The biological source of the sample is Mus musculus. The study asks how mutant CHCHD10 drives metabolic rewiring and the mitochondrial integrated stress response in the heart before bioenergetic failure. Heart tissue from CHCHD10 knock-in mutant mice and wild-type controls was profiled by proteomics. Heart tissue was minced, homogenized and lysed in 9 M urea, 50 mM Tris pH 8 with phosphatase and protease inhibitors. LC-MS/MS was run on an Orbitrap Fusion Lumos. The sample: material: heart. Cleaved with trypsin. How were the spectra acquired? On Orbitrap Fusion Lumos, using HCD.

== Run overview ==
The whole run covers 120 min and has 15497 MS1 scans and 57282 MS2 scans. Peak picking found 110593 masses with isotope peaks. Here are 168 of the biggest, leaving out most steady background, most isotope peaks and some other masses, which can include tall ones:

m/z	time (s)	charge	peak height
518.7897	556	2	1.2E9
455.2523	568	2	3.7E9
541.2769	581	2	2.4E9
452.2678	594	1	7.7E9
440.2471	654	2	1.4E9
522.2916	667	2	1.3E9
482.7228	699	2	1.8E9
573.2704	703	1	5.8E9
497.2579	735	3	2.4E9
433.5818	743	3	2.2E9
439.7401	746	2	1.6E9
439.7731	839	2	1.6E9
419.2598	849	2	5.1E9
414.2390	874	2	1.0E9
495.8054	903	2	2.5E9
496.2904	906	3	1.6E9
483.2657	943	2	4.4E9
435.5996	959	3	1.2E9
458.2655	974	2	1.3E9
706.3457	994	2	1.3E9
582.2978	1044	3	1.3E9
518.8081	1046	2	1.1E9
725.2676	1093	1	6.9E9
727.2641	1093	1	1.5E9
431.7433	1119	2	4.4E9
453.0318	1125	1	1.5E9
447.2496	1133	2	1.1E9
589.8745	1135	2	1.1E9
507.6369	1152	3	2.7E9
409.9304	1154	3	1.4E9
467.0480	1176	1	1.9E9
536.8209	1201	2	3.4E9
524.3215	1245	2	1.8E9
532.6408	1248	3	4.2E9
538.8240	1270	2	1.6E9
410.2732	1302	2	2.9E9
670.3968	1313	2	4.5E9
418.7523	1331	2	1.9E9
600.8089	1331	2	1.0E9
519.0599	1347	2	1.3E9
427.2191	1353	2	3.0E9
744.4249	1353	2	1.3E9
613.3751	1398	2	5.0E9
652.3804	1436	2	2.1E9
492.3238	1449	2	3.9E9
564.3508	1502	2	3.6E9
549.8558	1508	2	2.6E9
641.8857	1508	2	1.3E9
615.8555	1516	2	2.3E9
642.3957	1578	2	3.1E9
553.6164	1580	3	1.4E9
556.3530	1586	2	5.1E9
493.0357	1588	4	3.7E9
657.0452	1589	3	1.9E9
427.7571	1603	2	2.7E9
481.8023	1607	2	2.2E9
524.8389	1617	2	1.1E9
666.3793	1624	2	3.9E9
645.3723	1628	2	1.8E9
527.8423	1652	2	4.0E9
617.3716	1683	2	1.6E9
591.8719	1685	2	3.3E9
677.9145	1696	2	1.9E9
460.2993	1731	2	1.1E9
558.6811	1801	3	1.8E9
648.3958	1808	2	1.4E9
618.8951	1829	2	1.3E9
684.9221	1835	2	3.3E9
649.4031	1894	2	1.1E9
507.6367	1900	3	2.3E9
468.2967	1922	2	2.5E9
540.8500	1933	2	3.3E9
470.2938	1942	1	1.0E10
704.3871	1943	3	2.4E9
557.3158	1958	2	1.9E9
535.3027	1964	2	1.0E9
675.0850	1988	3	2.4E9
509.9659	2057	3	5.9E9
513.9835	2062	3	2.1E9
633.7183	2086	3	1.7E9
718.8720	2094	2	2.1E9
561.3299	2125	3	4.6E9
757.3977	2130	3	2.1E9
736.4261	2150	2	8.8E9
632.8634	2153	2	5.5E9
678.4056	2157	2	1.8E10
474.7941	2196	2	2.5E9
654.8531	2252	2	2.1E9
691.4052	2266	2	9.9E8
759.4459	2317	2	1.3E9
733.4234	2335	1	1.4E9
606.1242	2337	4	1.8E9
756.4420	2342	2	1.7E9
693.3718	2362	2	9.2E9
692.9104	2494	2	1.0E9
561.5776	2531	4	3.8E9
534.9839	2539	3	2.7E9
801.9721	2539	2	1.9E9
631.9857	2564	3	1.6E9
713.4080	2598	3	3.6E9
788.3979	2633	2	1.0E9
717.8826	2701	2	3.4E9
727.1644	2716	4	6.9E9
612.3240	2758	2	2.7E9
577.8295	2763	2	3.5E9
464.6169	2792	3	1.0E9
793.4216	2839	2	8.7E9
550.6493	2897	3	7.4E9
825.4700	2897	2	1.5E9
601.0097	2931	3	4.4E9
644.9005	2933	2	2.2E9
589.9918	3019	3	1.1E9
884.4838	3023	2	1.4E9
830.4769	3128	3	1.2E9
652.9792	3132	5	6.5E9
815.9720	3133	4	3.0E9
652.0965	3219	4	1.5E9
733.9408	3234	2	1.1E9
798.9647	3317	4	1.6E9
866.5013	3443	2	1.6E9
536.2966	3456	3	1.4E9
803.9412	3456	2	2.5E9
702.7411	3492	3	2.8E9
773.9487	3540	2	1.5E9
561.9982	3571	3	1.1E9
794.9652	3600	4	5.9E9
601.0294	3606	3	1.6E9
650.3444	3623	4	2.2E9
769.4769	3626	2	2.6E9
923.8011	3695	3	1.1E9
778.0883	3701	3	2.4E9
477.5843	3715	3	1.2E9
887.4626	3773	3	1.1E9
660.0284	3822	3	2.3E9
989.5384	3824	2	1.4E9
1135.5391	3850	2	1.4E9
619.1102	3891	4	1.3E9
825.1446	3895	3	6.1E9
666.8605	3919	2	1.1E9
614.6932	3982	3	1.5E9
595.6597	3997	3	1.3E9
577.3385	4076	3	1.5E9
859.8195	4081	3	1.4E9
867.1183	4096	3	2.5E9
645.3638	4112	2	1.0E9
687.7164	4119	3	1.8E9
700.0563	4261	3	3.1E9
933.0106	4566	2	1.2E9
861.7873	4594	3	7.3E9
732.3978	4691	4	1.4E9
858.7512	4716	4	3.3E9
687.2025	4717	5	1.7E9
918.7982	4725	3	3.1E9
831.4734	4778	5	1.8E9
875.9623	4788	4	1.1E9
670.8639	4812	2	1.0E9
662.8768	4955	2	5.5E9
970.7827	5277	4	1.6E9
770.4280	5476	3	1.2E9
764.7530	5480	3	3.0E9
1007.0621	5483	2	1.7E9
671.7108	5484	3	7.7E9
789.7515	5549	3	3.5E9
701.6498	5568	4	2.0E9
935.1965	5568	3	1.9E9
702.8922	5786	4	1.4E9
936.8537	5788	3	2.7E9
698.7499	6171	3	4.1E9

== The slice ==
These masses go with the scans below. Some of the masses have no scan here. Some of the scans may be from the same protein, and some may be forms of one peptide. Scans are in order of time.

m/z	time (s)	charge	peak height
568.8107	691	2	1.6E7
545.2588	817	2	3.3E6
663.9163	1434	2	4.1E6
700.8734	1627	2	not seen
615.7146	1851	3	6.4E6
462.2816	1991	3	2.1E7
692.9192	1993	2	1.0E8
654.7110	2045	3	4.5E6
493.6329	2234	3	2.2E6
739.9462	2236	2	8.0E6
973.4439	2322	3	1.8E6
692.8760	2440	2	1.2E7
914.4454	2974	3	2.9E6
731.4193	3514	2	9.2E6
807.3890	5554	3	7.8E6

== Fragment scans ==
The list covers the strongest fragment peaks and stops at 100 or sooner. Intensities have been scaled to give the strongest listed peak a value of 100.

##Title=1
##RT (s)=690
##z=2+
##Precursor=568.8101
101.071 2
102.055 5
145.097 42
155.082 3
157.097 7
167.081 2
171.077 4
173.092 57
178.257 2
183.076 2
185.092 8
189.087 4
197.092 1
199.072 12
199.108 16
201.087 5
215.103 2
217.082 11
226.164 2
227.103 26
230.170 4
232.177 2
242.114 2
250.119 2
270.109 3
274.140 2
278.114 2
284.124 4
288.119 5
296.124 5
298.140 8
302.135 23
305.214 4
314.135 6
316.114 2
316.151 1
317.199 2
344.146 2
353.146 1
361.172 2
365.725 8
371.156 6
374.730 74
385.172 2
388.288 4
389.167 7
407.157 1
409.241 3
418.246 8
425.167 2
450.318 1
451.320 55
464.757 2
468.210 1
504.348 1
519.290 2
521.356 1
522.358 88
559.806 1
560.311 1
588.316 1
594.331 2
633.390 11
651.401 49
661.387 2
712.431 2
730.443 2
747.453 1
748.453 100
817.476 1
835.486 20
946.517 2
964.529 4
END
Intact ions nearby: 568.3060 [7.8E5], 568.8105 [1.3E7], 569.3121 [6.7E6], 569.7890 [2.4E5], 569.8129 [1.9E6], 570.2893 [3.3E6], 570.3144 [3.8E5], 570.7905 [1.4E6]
Matched peaks: 451.320 is y1 +K(tmtpro), 522.358 is y2 +A, 651.401 is y3 +E, 748.453 is y4 +P, 374.730 is y4++, 835.486 is y5 +S, 418.246 is y5++, 964.529 is y6 +E, 173.092 is b2 +TA, 302.135 is b3 +E, 389.167 is b4 +S, 504.348 is y2-H2O, 633.390 is y3-H2O, 730.443 is y4-H2O, 365.725 is y4-H2O++, 817.476 is y5-H2O, 409.241 is y5-H2O++, 946.517 is y6-H2O, 155.082 is b2-H2O, 284.124 is b3-H2O, 371.156 is b4-H2O, 468.210 is b5-H2O, 145.097 is a2, 274.140 is a3, 361.172 is a4, 559.806 is prec-H2O++, 157.097 is internal-SP-CO, 167.081 is internal-SP-H2O, 183.076 is internal-AE-H2O, 185.092 is internal-SP, 189.087 is internal-ES-CO, 199.072 is internal-ES-H2O, 199.108 is internal-PE-CO, 201.087 is internal-AE, 217.082 is internal-ES, 227.103 is internal-PE, 270.109 is internal-AES-H2O, 288.119 is internal-AES, 296.124 is internal-ESP-H2O, 298.140 is internal-PEA, 314.135 is internal-ESP, 385.172 is internal-AESP, 102.055 is Imm-E, 305.214 is cleaved tag, 560.311 is prec-H2O++ isotope
Best match: TAESPEAK(tmtpro)
Chance of being right: 99%

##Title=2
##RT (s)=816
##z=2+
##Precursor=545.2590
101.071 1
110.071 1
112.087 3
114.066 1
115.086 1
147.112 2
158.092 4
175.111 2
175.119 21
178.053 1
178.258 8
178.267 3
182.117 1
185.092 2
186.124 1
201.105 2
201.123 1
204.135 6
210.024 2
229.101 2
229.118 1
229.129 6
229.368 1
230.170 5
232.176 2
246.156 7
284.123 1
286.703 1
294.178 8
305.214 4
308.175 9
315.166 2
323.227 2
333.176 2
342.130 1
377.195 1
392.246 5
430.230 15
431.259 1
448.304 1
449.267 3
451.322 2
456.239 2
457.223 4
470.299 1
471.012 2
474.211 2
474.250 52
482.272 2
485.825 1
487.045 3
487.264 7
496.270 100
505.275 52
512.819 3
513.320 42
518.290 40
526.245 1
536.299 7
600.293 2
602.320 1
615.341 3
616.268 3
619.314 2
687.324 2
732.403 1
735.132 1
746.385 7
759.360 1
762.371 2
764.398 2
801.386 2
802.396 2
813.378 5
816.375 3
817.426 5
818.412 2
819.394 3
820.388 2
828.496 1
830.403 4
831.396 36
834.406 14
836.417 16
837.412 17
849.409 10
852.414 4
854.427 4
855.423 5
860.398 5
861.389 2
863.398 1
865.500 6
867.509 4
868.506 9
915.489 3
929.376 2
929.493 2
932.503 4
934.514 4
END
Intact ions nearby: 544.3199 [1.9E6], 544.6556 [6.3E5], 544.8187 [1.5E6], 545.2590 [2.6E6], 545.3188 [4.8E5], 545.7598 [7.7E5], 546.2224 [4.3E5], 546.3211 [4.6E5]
Matched peaks: no assignments
Best match: no confident match

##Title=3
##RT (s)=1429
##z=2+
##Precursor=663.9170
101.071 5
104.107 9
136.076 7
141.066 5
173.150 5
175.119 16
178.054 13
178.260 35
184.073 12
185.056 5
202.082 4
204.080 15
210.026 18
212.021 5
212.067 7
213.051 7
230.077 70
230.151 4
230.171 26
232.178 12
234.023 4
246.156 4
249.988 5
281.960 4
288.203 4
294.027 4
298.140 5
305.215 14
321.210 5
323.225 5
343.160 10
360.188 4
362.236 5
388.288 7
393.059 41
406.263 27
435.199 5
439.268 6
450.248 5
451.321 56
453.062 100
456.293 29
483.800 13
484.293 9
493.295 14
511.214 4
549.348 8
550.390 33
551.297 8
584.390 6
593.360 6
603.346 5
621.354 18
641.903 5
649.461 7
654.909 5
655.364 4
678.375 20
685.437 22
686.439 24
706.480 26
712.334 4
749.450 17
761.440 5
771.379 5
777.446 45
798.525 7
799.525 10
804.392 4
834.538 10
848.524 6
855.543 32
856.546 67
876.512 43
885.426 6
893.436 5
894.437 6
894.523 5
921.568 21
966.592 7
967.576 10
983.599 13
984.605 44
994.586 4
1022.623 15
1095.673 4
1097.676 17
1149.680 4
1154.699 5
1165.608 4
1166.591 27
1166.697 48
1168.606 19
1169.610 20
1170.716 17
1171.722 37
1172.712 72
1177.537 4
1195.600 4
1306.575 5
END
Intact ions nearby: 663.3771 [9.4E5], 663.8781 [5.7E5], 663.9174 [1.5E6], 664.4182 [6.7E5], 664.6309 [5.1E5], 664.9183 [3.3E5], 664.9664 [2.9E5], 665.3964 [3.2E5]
Matched peaks: 451.321 is y1 +K(tmtpro), 550.390 is y2 +V, 649.461 is y3 +V, 706.480 is y4 +G, 834.538 is y5 +Q, 921.568 is y6 +S, 406.263 is b1 +(tmtpro)-T, 493.295 is b2 +S, 621.354 is b3 +Q, 678.375 is b4 +G, 777.446 is b5 +V, 876.512 is b6 +V, 603.346 is b3-H2O, 593.360 is a3, 749.450 is a5, 654.909 is prec-H2O++, 101.071 is Imm-Q, 305.215 is cleaved tag
Best match: (tmtpro)-TSQGVVK(tmtpro)
Chance of being right: 99%

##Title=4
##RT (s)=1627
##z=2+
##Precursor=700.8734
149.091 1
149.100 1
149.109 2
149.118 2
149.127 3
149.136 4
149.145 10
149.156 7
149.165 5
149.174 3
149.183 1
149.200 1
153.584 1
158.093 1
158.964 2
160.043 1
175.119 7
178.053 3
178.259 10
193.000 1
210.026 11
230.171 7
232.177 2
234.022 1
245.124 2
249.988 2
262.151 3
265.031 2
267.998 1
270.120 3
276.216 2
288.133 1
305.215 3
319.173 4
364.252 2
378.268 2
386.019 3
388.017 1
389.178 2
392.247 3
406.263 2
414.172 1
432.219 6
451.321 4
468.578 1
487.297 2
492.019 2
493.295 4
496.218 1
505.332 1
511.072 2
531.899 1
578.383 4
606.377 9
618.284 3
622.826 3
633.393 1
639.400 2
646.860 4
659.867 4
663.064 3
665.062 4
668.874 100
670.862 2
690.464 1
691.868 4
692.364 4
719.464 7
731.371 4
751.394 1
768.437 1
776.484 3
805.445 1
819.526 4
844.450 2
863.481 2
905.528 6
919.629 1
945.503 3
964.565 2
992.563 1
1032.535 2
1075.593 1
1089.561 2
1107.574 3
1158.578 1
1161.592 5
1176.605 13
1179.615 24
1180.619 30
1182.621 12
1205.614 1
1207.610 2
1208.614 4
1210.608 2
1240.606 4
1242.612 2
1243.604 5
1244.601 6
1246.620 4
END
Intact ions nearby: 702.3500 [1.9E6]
Matched peaks: 175.119 is y1 +R, 262.151 is y2 +S, 496.218 is y4 +SM(ox), 392.247 is b1 +(tmtpro)-S, 493.295 is b2 +T, 606.377 is b3 +I, 719.464 is b4 +I, 776.484 is b5 +G, 905.528 is b6 +E, 992.563 is b7 +S, 158.093 is y1-NH3, 245.124 is y2-NH3, 432.219 is y4-CH4SO, 618.284 is y6-CH4SO, 731.371 is y7-CH4SO, 389.178 is y7-H2O++, 844.450 is y8-CH4SO, 945.503 is y9-CH4SO, 1075.593 is b8-CH4SO, 1208.614 is b9-H2O, 364.252 is a1, 578.383 is a3, 964.565 is a7, 668.874 is prec-CH4SO++, 691.868 is prec-H2O++, 692.364 is prec-NH3++, 305.215 is cleaved tag
Best match: (tmtpro)-STIIGESM(ox)SR
Chance of being right: 90%

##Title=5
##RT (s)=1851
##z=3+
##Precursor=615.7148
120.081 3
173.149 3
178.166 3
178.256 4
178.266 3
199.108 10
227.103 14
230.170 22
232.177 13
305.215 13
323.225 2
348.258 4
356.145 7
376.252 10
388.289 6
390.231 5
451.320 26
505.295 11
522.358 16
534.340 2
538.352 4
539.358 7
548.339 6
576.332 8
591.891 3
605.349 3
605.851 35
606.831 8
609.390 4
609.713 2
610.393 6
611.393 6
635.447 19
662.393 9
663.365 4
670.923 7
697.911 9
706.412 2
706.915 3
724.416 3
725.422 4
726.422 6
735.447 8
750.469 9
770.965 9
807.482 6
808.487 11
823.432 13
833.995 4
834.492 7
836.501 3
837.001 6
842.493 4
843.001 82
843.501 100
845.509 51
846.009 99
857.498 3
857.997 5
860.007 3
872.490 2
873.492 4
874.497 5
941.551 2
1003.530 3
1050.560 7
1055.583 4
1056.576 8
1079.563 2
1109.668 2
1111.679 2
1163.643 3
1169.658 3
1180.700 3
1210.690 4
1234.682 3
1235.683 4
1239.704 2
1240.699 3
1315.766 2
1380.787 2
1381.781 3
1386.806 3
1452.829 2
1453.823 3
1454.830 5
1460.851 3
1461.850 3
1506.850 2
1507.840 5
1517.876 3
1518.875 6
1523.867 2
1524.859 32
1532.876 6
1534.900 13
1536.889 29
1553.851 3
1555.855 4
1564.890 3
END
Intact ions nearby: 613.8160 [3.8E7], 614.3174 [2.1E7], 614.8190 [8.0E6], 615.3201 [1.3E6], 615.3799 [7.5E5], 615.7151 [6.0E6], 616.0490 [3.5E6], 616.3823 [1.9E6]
Matched peaks: 451.320 is y1 +K(tmtpro), 522.358 is y2 +A, 635.447 is y3 +I, 750.469 is y4 +D, 591.891 is y5++ +K(tmtpro), 670.923 is y7++ +AS, 735.447 is y8++ +E, 376.252 is b1 +(tmtpro)-A, 505.295 is b2 +E, 576.332 is b3 +A, 663.365 is b4 +S, 548.339 is b5++ +K(tmtpro), 1210.690 is b6 +D, 605.851 is b6++, 662.393 is b7++ +I, 697.911 is b8++ +A, 348.258 is a1, 609.713 is prec-H2O+++, 305.215 is cleaved tag
Best match: (tmtpro)-AEASK(tmtpro)DIAK(tmtpro)
Chance of being right: 99%

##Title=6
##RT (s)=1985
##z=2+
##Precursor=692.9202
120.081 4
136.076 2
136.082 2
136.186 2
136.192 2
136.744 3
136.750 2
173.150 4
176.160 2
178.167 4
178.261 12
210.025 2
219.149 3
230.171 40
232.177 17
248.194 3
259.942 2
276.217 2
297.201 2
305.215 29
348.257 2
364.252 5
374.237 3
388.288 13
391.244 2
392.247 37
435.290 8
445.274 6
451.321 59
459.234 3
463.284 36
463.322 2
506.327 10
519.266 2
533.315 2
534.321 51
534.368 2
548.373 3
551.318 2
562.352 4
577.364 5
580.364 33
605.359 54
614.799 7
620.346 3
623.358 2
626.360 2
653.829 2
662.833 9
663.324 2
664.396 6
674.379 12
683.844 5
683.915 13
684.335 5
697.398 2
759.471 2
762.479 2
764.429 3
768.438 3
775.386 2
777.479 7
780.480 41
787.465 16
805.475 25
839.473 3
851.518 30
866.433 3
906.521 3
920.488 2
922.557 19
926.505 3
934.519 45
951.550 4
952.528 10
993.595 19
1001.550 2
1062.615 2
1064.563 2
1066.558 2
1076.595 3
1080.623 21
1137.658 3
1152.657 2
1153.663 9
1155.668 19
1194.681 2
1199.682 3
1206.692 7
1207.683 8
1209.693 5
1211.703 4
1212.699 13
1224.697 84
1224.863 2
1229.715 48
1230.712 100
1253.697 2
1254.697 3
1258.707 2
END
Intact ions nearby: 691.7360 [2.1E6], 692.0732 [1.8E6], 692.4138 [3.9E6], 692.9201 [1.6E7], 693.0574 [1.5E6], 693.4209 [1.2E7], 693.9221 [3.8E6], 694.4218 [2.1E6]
Matched peaks: 451.321 is y1 +K(tmtpro), 580.364 is y2 +E, 780.480 is y4 +SL, 851.518 is y5 +A, 922.557 is y6 +A, 993.595 is y7 +A, 392.247 is b1 +(tmtpro)-S, 463.284 is b2 +A, 534.321 is b3 +A, 605.359 is b4 +A, 805.475 is b6 +SL, 934.519 is b7 +E, 562.352 is y2-H2O, 445.274 is b2-H2O, 674.379 is b5-H2O, 787.465 is b6-H2O, 364.252 is a1, 435.290 is a2, 506.327 is a3, 577.364 is a4, 777.479 is a6, 906.521 is a7, 683.915 is prec-H2O++, 305.215 is cleaved tag
Best match: (tmtpro)-SAAASLEK(tmtpro)
Chance of being right: 99%

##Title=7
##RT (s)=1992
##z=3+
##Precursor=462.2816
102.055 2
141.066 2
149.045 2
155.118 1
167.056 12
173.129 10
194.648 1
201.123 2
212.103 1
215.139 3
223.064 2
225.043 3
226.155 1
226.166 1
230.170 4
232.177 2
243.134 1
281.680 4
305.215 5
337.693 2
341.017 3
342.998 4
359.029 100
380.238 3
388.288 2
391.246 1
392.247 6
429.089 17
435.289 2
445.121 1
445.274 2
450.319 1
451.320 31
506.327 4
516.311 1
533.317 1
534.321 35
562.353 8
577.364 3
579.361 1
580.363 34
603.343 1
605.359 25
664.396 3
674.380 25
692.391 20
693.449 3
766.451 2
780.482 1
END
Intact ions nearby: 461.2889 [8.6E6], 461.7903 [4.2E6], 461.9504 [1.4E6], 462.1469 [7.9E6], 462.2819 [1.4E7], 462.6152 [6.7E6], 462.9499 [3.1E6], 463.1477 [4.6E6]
Same neutral mass as scan 6, at another charge and at about the same time. Recurring here: that scan's b1, b3, b4, y1, y2 and y4.
Matched peaks: 451.320 is y1 +K(tmtpro), 226.166 is y1++, 580.363 is y2 +E, 693.449 is y3 +L, 780.482 is y4 +S, 392.247 is b1 +(tmtpro)-S, 534.321 is b3 +AA, 605.359 is b4 +A, 692.391 is b5 +S, 562.353 is y2-H2O, 281.680 is y2-H2O++, 445.274 is b2-H2O, 516.311 is b3-H2O, 674.380 is b5-H2O, 435.289 is a2, 506.327 is a3, 577.364 is a4, 664.396 is a5, 173.129 is internal-SL-CO, 201.123 is internal-SL, 215.139 is internal-LE-CO, 243.134 is internal-LE, 102.055 is Imm-E, 305.215 is cleaved tag
Best match: (tmtpro)-SAAASLEK(tmtpro)
Chance of being right: 99%

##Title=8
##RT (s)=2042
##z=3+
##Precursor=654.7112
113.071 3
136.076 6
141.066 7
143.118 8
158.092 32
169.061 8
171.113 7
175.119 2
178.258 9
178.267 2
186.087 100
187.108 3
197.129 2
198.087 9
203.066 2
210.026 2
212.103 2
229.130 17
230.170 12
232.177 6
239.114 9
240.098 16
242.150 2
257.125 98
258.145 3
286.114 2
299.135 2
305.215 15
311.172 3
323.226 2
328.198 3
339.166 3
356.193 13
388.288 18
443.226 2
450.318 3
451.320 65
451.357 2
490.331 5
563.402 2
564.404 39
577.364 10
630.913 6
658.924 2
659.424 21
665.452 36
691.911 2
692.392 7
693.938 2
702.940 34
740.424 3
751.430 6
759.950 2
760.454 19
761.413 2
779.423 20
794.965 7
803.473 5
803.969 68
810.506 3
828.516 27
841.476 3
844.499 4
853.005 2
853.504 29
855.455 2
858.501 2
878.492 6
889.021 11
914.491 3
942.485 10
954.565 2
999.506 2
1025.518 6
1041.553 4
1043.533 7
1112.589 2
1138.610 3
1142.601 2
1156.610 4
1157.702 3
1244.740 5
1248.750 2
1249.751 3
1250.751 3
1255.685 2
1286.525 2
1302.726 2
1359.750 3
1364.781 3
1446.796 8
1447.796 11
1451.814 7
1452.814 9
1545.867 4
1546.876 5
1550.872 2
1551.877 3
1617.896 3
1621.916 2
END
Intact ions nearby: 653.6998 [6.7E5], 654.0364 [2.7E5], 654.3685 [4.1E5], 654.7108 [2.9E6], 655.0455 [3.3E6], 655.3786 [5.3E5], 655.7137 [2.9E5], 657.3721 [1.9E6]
Matched peaks: 451.320 is y1 +K(tmtpro), 564.404 is y2 +I, 665.452 is y3 +T, 828.516 is y4 +Y, 630.913 is y5++ +K(tmtpro), 659.424 is y6++ +G, 702.940 is y7++ +S, 760.454 is y8++ +D, 803.969 is y9++ +S, 853.504 is y10++ +V, 889.021 is y11++ +A, 186.087 is b2 +NA, 257.125 is b3 +A, 356.193 is b4 +V, 443.226 is b5 +S, 810.506 is y4-H2O, 693.938 is y7-H2O++, 794.965 is y9-H2O++, 844.499 is y10-H2O++, 169.061 is b2-NH3, 239.114 is b3-H2O, 240.098 is b3-NH3, 339.166 is b4-NH3, 158.092 is a2, 229.130 is a3, 328.198 is a4, 143.118 is internal-AV-CO, 171.113 is internal-AV, 187.108 is internal-VS, 203.066 is internal-SD, 242.150 is internal-AAV, 258.145 is internal-AVS, 490.331 is internal-GK(tmtpro), 577.364 is internal-SGK(tmtpro), 692.392 is internal-DSGK(tmtpro), 740.424 is internal-SGK(tmtpro)Y, 136.076 is Imm-Y, 305.215 is cleaved tag
Best match: NAAVSDSGK(tmtpro)YTIK(tmtpro)
Chance of being right: 99%

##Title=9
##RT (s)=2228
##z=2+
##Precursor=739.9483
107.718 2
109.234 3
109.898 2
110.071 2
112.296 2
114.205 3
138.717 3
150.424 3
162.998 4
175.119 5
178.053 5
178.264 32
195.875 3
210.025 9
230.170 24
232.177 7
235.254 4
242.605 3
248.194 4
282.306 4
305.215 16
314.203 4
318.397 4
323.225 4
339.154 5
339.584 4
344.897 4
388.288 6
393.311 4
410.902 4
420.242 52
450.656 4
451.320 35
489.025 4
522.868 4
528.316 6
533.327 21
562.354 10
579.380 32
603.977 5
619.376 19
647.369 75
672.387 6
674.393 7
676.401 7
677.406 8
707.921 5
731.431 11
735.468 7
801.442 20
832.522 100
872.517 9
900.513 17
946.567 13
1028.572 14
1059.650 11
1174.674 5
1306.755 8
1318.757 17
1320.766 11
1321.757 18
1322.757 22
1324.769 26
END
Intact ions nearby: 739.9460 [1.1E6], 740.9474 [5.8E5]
Matched peaks: 451.320 is y1 +K(tmtpro), 579.380 is y2 +Q, 735.468 is y4 +GV, 832.522 is y5 +P, 946.567 is y6 +N, 1059.650 is y7 +L, 420.242 is b1 +(tmtpro)-D, 533.327 is b2 +L, 647.369 is b3 +N, 801.442 is b5 +PG, 900.513 is b6 +V, 1028.572 is b7 +Q, 562.354 is y2-NH3, 619.376 is a3, 872.517 is a6, 731.431 is prec-NH3++, 305.215 is cleaved tag
Best match: (tmtpro)-DLNPGVQK(tmtpro)
Chance of being right: 99%

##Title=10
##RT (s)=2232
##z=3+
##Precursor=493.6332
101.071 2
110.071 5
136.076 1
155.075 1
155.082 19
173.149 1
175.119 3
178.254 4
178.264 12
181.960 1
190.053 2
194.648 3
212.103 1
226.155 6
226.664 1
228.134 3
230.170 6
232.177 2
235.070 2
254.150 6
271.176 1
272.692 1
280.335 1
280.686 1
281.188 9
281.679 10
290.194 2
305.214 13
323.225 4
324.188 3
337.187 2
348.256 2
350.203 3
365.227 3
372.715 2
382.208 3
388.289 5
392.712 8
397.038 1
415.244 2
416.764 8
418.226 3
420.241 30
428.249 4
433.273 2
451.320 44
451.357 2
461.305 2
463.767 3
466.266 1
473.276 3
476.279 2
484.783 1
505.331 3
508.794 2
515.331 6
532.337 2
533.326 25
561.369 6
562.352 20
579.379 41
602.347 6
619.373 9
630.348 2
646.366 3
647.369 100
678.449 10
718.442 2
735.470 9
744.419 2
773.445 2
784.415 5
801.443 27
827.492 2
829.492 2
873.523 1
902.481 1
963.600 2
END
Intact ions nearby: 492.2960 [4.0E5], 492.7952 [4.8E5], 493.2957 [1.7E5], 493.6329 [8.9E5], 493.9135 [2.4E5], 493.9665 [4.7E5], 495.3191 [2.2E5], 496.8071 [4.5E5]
The same neutral mass as scan 9, in a different charge state and at about the same time. Shared peaks include scan 9's b1, b2, b3, b5, y1, y2 and y4.
Matched peaks: 451.320 is y1 +K(tmtpro), 579.379 is y2 +Q, 290.194 is y2++, 678.449 is y3 +V, 735.470 is y4 +G, 416.764 is y5++ +P, 420.241 is b1 +(tmtpro)-D, 533.326 is b2 +L, 647.369 is b3 +N, 744.419 is b4 +P, 801.443 is b5 +G, 561.369 is y2-H2O, 562.352 is y2-NH3, 281.679 is y2-NH3++, 718.442 is y4-NH3, 630.348 is b3-NH3, 784.415 is b5-NH3, 505.331 is a2, 619.373 is a3, 773.445 is a5, 155.082 is internal-PG, 212.103 is internal-NP, 228.134 is internal-LN, 254.150 is internal-PGV, 382.208 is internal-LNPG, 101.071 is Imm-Q, 305.214 is cleaved tag
Best match: (tmtpro)-DLNPGVQK(tmtpro)
Chance of being right: 99%

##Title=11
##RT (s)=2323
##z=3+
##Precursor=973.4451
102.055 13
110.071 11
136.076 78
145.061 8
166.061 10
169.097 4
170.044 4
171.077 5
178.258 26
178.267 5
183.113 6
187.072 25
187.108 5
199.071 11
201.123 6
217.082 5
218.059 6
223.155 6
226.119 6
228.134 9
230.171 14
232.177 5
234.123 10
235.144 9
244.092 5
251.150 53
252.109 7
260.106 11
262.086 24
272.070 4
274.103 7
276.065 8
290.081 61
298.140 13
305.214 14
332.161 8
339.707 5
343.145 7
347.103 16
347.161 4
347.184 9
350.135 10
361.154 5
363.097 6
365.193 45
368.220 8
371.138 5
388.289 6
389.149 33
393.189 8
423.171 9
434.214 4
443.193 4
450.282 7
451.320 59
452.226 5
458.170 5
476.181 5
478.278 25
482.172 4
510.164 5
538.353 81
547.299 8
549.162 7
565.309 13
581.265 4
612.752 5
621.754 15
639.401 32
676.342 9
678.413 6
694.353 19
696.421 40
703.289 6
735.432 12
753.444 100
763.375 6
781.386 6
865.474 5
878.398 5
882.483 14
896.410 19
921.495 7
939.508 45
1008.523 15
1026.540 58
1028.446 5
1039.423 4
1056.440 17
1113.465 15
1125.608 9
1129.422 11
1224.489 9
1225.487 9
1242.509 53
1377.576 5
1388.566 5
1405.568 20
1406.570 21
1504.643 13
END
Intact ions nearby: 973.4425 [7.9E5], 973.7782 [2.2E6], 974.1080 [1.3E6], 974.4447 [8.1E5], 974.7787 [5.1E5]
Matched peaks: 451.320 is y1 +K(tmtpro), 538.353 is y2 +S, 639.401 is y3 +T, 696.421 is y4 +G, 753.444 is y5 +G, 882.483 is y6 +E, 939.508 is y7 +G, 1026.540 is y8 +S, 1125.608 is y9 +V, 251.150 is b2 +IH, 365.193 is b3 +N, 478.278 is b4 +L, 565.309 is b5 +S, 694.353 is b6 +E, 781.386 is b7 +S, 896.410 is b8 +D, 1056.440 is b9 +C(cam), 1113.465 is b10 +G, 1242.509 is b11 +E, 621.754 is b11++, 1405.568 is b12 +Y, 703.289 is b12++, 1504.643 is b13 +V, 678.413 is y4-H2O, 339.707 is y4-H2O++, 735.432 is y5-H2O, 368.220 is y5-H2O++, 921.495 is y7-H2O, 1008.523 is y8-H2O, 347.184 is b3-H2O, 547.299 is b5-H2O, 676.342 is b6-H2O, 763.375 is b7-H2O, 878.398 is b8-H2O, 1039.423 is b9-NH3, 1224.489 is b11-H2O, 1225.487 is b11-NH3, 612.752 is b11-H2O++, 223.155 is a2, 450.282 is a4, 1028.446 is a9, 1377.576 is a12, 145.061 is internal-SG, 169.097 is internal-VS-H2O, 183.113 is internal-LS-H2O, 187.072 is internal-GE, 187.108 is internal-VS, 199.071 is internal-SE-H2O, 201.123 is internal-LS, 217.082 is internal-SE, 218.059 is internal-C(cam)G, 228.134 is internal-NL, 244.092 is internal-GEG, 252.109 is internal-HN, 260.106 is internal-VC(cam), 262.086 is internal-C(cam)E-CO, 272.070 is internal-C(cam)E-H2O, 274.103 is internal-SGE, 276.065 is internal-DC(cam), 290.081 is internal-C(cam)E, 347.103 is internal-C(cam)GE, 350.135 is internal-GEY, 363.097 is internal-SDC(cam), 371.138 is internal-VC(cam)E-H2O, 389.149 is internal-VC(cam)E, 423.171 is internal-YVC(cam), 452.226 is internal-HNLS, 476.181 is internal-C(cam)EVS, 510.164 is internal-C(cam)GEY, 102.055 is Imm-E, 110.071 is Imm-H, 136.076 is Imm-Y, 305.214 is cleaved tag, 1406.570 is b12 isotope
Best match: IHNLSESDC(cam)GEYVC(cam)EVSGEGGTSK(tmtpro)
Chance of being right: 99%

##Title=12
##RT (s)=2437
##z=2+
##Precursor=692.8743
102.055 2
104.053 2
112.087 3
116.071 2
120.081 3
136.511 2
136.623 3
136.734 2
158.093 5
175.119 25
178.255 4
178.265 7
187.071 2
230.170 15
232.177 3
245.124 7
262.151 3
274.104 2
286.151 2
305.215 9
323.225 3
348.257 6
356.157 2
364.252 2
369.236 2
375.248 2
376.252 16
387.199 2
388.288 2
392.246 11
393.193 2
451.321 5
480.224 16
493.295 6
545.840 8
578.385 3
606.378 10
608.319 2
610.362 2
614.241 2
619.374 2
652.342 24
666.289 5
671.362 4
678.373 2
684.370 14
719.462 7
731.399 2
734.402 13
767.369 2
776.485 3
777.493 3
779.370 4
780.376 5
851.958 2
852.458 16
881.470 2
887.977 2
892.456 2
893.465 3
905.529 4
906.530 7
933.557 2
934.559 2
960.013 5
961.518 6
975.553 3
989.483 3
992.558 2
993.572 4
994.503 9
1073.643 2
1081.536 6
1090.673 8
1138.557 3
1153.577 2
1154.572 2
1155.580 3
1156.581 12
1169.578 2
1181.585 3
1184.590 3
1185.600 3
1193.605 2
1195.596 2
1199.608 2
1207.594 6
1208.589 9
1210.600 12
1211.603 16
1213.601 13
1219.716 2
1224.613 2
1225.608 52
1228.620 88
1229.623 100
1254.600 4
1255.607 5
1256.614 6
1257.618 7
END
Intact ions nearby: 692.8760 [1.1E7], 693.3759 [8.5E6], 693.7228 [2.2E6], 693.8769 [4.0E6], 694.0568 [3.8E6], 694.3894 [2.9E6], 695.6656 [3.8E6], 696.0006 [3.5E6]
Against scan 4, this peptide measures about 16.00 Da lighter. Shared peaks include that scan's b2, b3, b4, b5, b6, b7, y1 and y2. Moved by the same mass: that scan's y4 to 480.224.
Matched peaks: 175.119 is y1 +R, 262.151 is y2 +S, 393.193 is y3 +M, 480.224 is y4 +S, 666.289 is y6 +GE, 779.370 is y7 +I, 892.456 is y8 +I, 392.246 is b1 +(tmtpro)-S, 493.295 is b2 +T, 606.378 is b3 +I, 719.462 is b4 +I, 776.485 is b5 +G, 905.529 is b6 +E, 992.558 is b7 +S, 158.093 is y1-NH3, 245.124 is y2-NH3, 364.252 is a1, 578.385 is a3, 102.055 is Imm-E, 104.053 is Imm-M, 112.087 is Imm-R-NH3, 305.215 is cleaved tag
Best match: (tmtpro)-STIIGESMSR
Chance of being right: 99%
Likely also present: (tmtpro)-SLNDFTTQR [z=2] - 619.374 is b3, 652.342 is y5, 734.402 is b4, 767.369 is y6, 881.470 is b5

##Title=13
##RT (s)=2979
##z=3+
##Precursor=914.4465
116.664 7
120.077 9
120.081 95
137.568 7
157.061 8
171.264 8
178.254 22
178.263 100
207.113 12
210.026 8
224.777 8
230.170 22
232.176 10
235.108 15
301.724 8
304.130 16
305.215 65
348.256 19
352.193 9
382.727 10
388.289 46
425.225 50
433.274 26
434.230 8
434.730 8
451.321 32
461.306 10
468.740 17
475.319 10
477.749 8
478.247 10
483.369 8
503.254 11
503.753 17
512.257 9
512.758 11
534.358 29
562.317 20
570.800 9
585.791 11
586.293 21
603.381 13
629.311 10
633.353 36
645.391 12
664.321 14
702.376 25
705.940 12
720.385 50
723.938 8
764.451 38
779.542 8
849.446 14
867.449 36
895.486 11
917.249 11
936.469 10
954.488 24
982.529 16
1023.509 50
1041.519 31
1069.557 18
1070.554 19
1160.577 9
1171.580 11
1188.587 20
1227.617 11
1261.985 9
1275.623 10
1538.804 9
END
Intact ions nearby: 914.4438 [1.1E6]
Matched peaks: 451.321 is y1 +K(tmtpro), 433.274 is b1 +(tmtpro)-Q, 562.317 is b2 +E, 633.353 is b3 +A, 720.385 is b4 +S, 867.449 is b5 +F, 954.488 is b6 +S, 1041.519 is b7 +S, 1188.587 is b8 +F, 1275.623 is b9 +S, 895.486 is y5-CH4SO, 1069.557 is y7-CH4SO, 1227.617 is y9-CH4SO, 702.376 is b4-H2O, 849.446 is b5-H2O, 936.469 is b6-H2O, 1023.509 is b7-H2O, 120.081 is Imm-F, 305.215 is cleaved tag, 1070.554 is y7-CH4SO isotope
Best match: (tmtpro)-QEASFSSFSSSSASSM(ox)TEMK(tmtpro) at M+1
Chance of being right: 60%
Runners-up: (tmtpro)-QEASFSSFSSSSASSMTEM(ox)K(tmtpro) at M+1 - 30%

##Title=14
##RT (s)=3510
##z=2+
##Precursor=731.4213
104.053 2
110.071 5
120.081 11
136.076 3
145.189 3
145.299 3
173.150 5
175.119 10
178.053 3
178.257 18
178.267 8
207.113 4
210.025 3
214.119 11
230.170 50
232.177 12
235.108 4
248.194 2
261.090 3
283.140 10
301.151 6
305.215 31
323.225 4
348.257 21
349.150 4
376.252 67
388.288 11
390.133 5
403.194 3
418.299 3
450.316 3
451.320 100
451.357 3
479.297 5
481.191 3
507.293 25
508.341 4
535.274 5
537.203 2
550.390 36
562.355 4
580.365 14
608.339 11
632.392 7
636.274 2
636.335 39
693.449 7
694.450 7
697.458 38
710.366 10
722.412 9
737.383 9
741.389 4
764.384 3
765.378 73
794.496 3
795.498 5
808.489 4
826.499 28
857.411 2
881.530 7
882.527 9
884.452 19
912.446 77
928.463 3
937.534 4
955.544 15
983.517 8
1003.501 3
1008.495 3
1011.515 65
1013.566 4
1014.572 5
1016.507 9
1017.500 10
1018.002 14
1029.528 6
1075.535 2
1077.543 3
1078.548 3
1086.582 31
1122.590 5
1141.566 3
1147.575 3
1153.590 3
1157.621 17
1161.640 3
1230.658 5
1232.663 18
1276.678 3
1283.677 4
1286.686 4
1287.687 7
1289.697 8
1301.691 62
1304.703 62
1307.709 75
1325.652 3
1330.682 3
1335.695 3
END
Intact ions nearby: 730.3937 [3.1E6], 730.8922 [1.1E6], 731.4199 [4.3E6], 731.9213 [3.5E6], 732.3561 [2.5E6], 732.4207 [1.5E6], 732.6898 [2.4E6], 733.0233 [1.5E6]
Matched peaks: 451.320 is y1 +K(tmtpro), 550.390 is y2 +V, 697.458 is y3 +F, 826.499 is y4 +E, 955.544 is y5 +E, 1086.582 is y6 +M, 376.252 is b1 +(tmtpro)-A, 507.293 is b2 +M, 636.335 is b3 +E, 765.378 is b4 +E, 912.446 is b5 +F, 1011.515 is b6 +V, 808.489 is y4-H2O, 937.534 is y5-H2O, 348.257 is a1, 479.297 is a2, 608.339 is a3, 737.383 is a4, 884.452 is a5, 983.517 is a6, 722.412 is prec-H2O++, 261.090 is internal-ME, 390.133 is internal-MEE, 537.203 is internal-MEEF, 104.053 is Imm-M, 120.081 is Imm-F, 305.215 is cleaved tag
Best match: (tmtpro)-AMEEFVK(tmtpro)
Chance of being right: 99%

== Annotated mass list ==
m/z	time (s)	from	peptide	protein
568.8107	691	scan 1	TAESPEAK(tmtpro)	Ttn
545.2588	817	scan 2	unknown	-
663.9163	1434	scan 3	(tmtpro)-TSQGVVK(tmtpro)	Ttn
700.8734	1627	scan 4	(tmtpro)-STIIGESM(ox)SR	Rars1
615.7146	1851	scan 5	(tmtpro)-AEASK(tmtpro)DIAK(tmtpro)	Ttn
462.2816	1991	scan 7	(tmtpro)-SAAASLEK(tmtpro)	Ttn
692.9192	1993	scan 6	(tmtpro)-SAAASLEK(tmtpro)	Ttn
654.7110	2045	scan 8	NAAVSDSGK(tmtpro)YTIK(tmtpro)	Ttn
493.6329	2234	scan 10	(tmtpro)-DLNPGVQK(tmtpro)	Lmcd1
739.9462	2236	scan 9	(tmtpro)-DLNPGVQK(tmtpro)	Lmcd1
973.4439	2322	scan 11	IHNLSESDC(cam)GEYVC(cam)EVSGEGGTSK(tmtpro)	Ttn
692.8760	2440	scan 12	(tmtpro)-STIIGESMSR	Rars1
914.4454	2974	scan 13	(tmtpro)-QEASFSSFSSSSASSM(ox)TEMK(tmtpro) at M+1 (site uncertain)	Ttn
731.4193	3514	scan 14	(tmtpro)-AMEEFVK(tmtpro)	Lmcd1
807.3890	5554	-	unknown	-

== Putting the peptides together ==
- Scans 1, 3, 5, 6, 7, 8, 11 and 13: 7 peptides of Titin (Ttn, A2ASS6). These scans cover residues 34515-34523, 34567-34590, 34620-34627, 34800-34807, 34902-34908, 34984-34996 and 35049-35068 of its 35213 residues.
- Scans 9, 10 and 14: 2 peptides of LIM and cysteine-rich domains protein 1 (Lmcd1, Q8VEE1). These scans cover residues 7-14 and 181-187 of its 365 residues.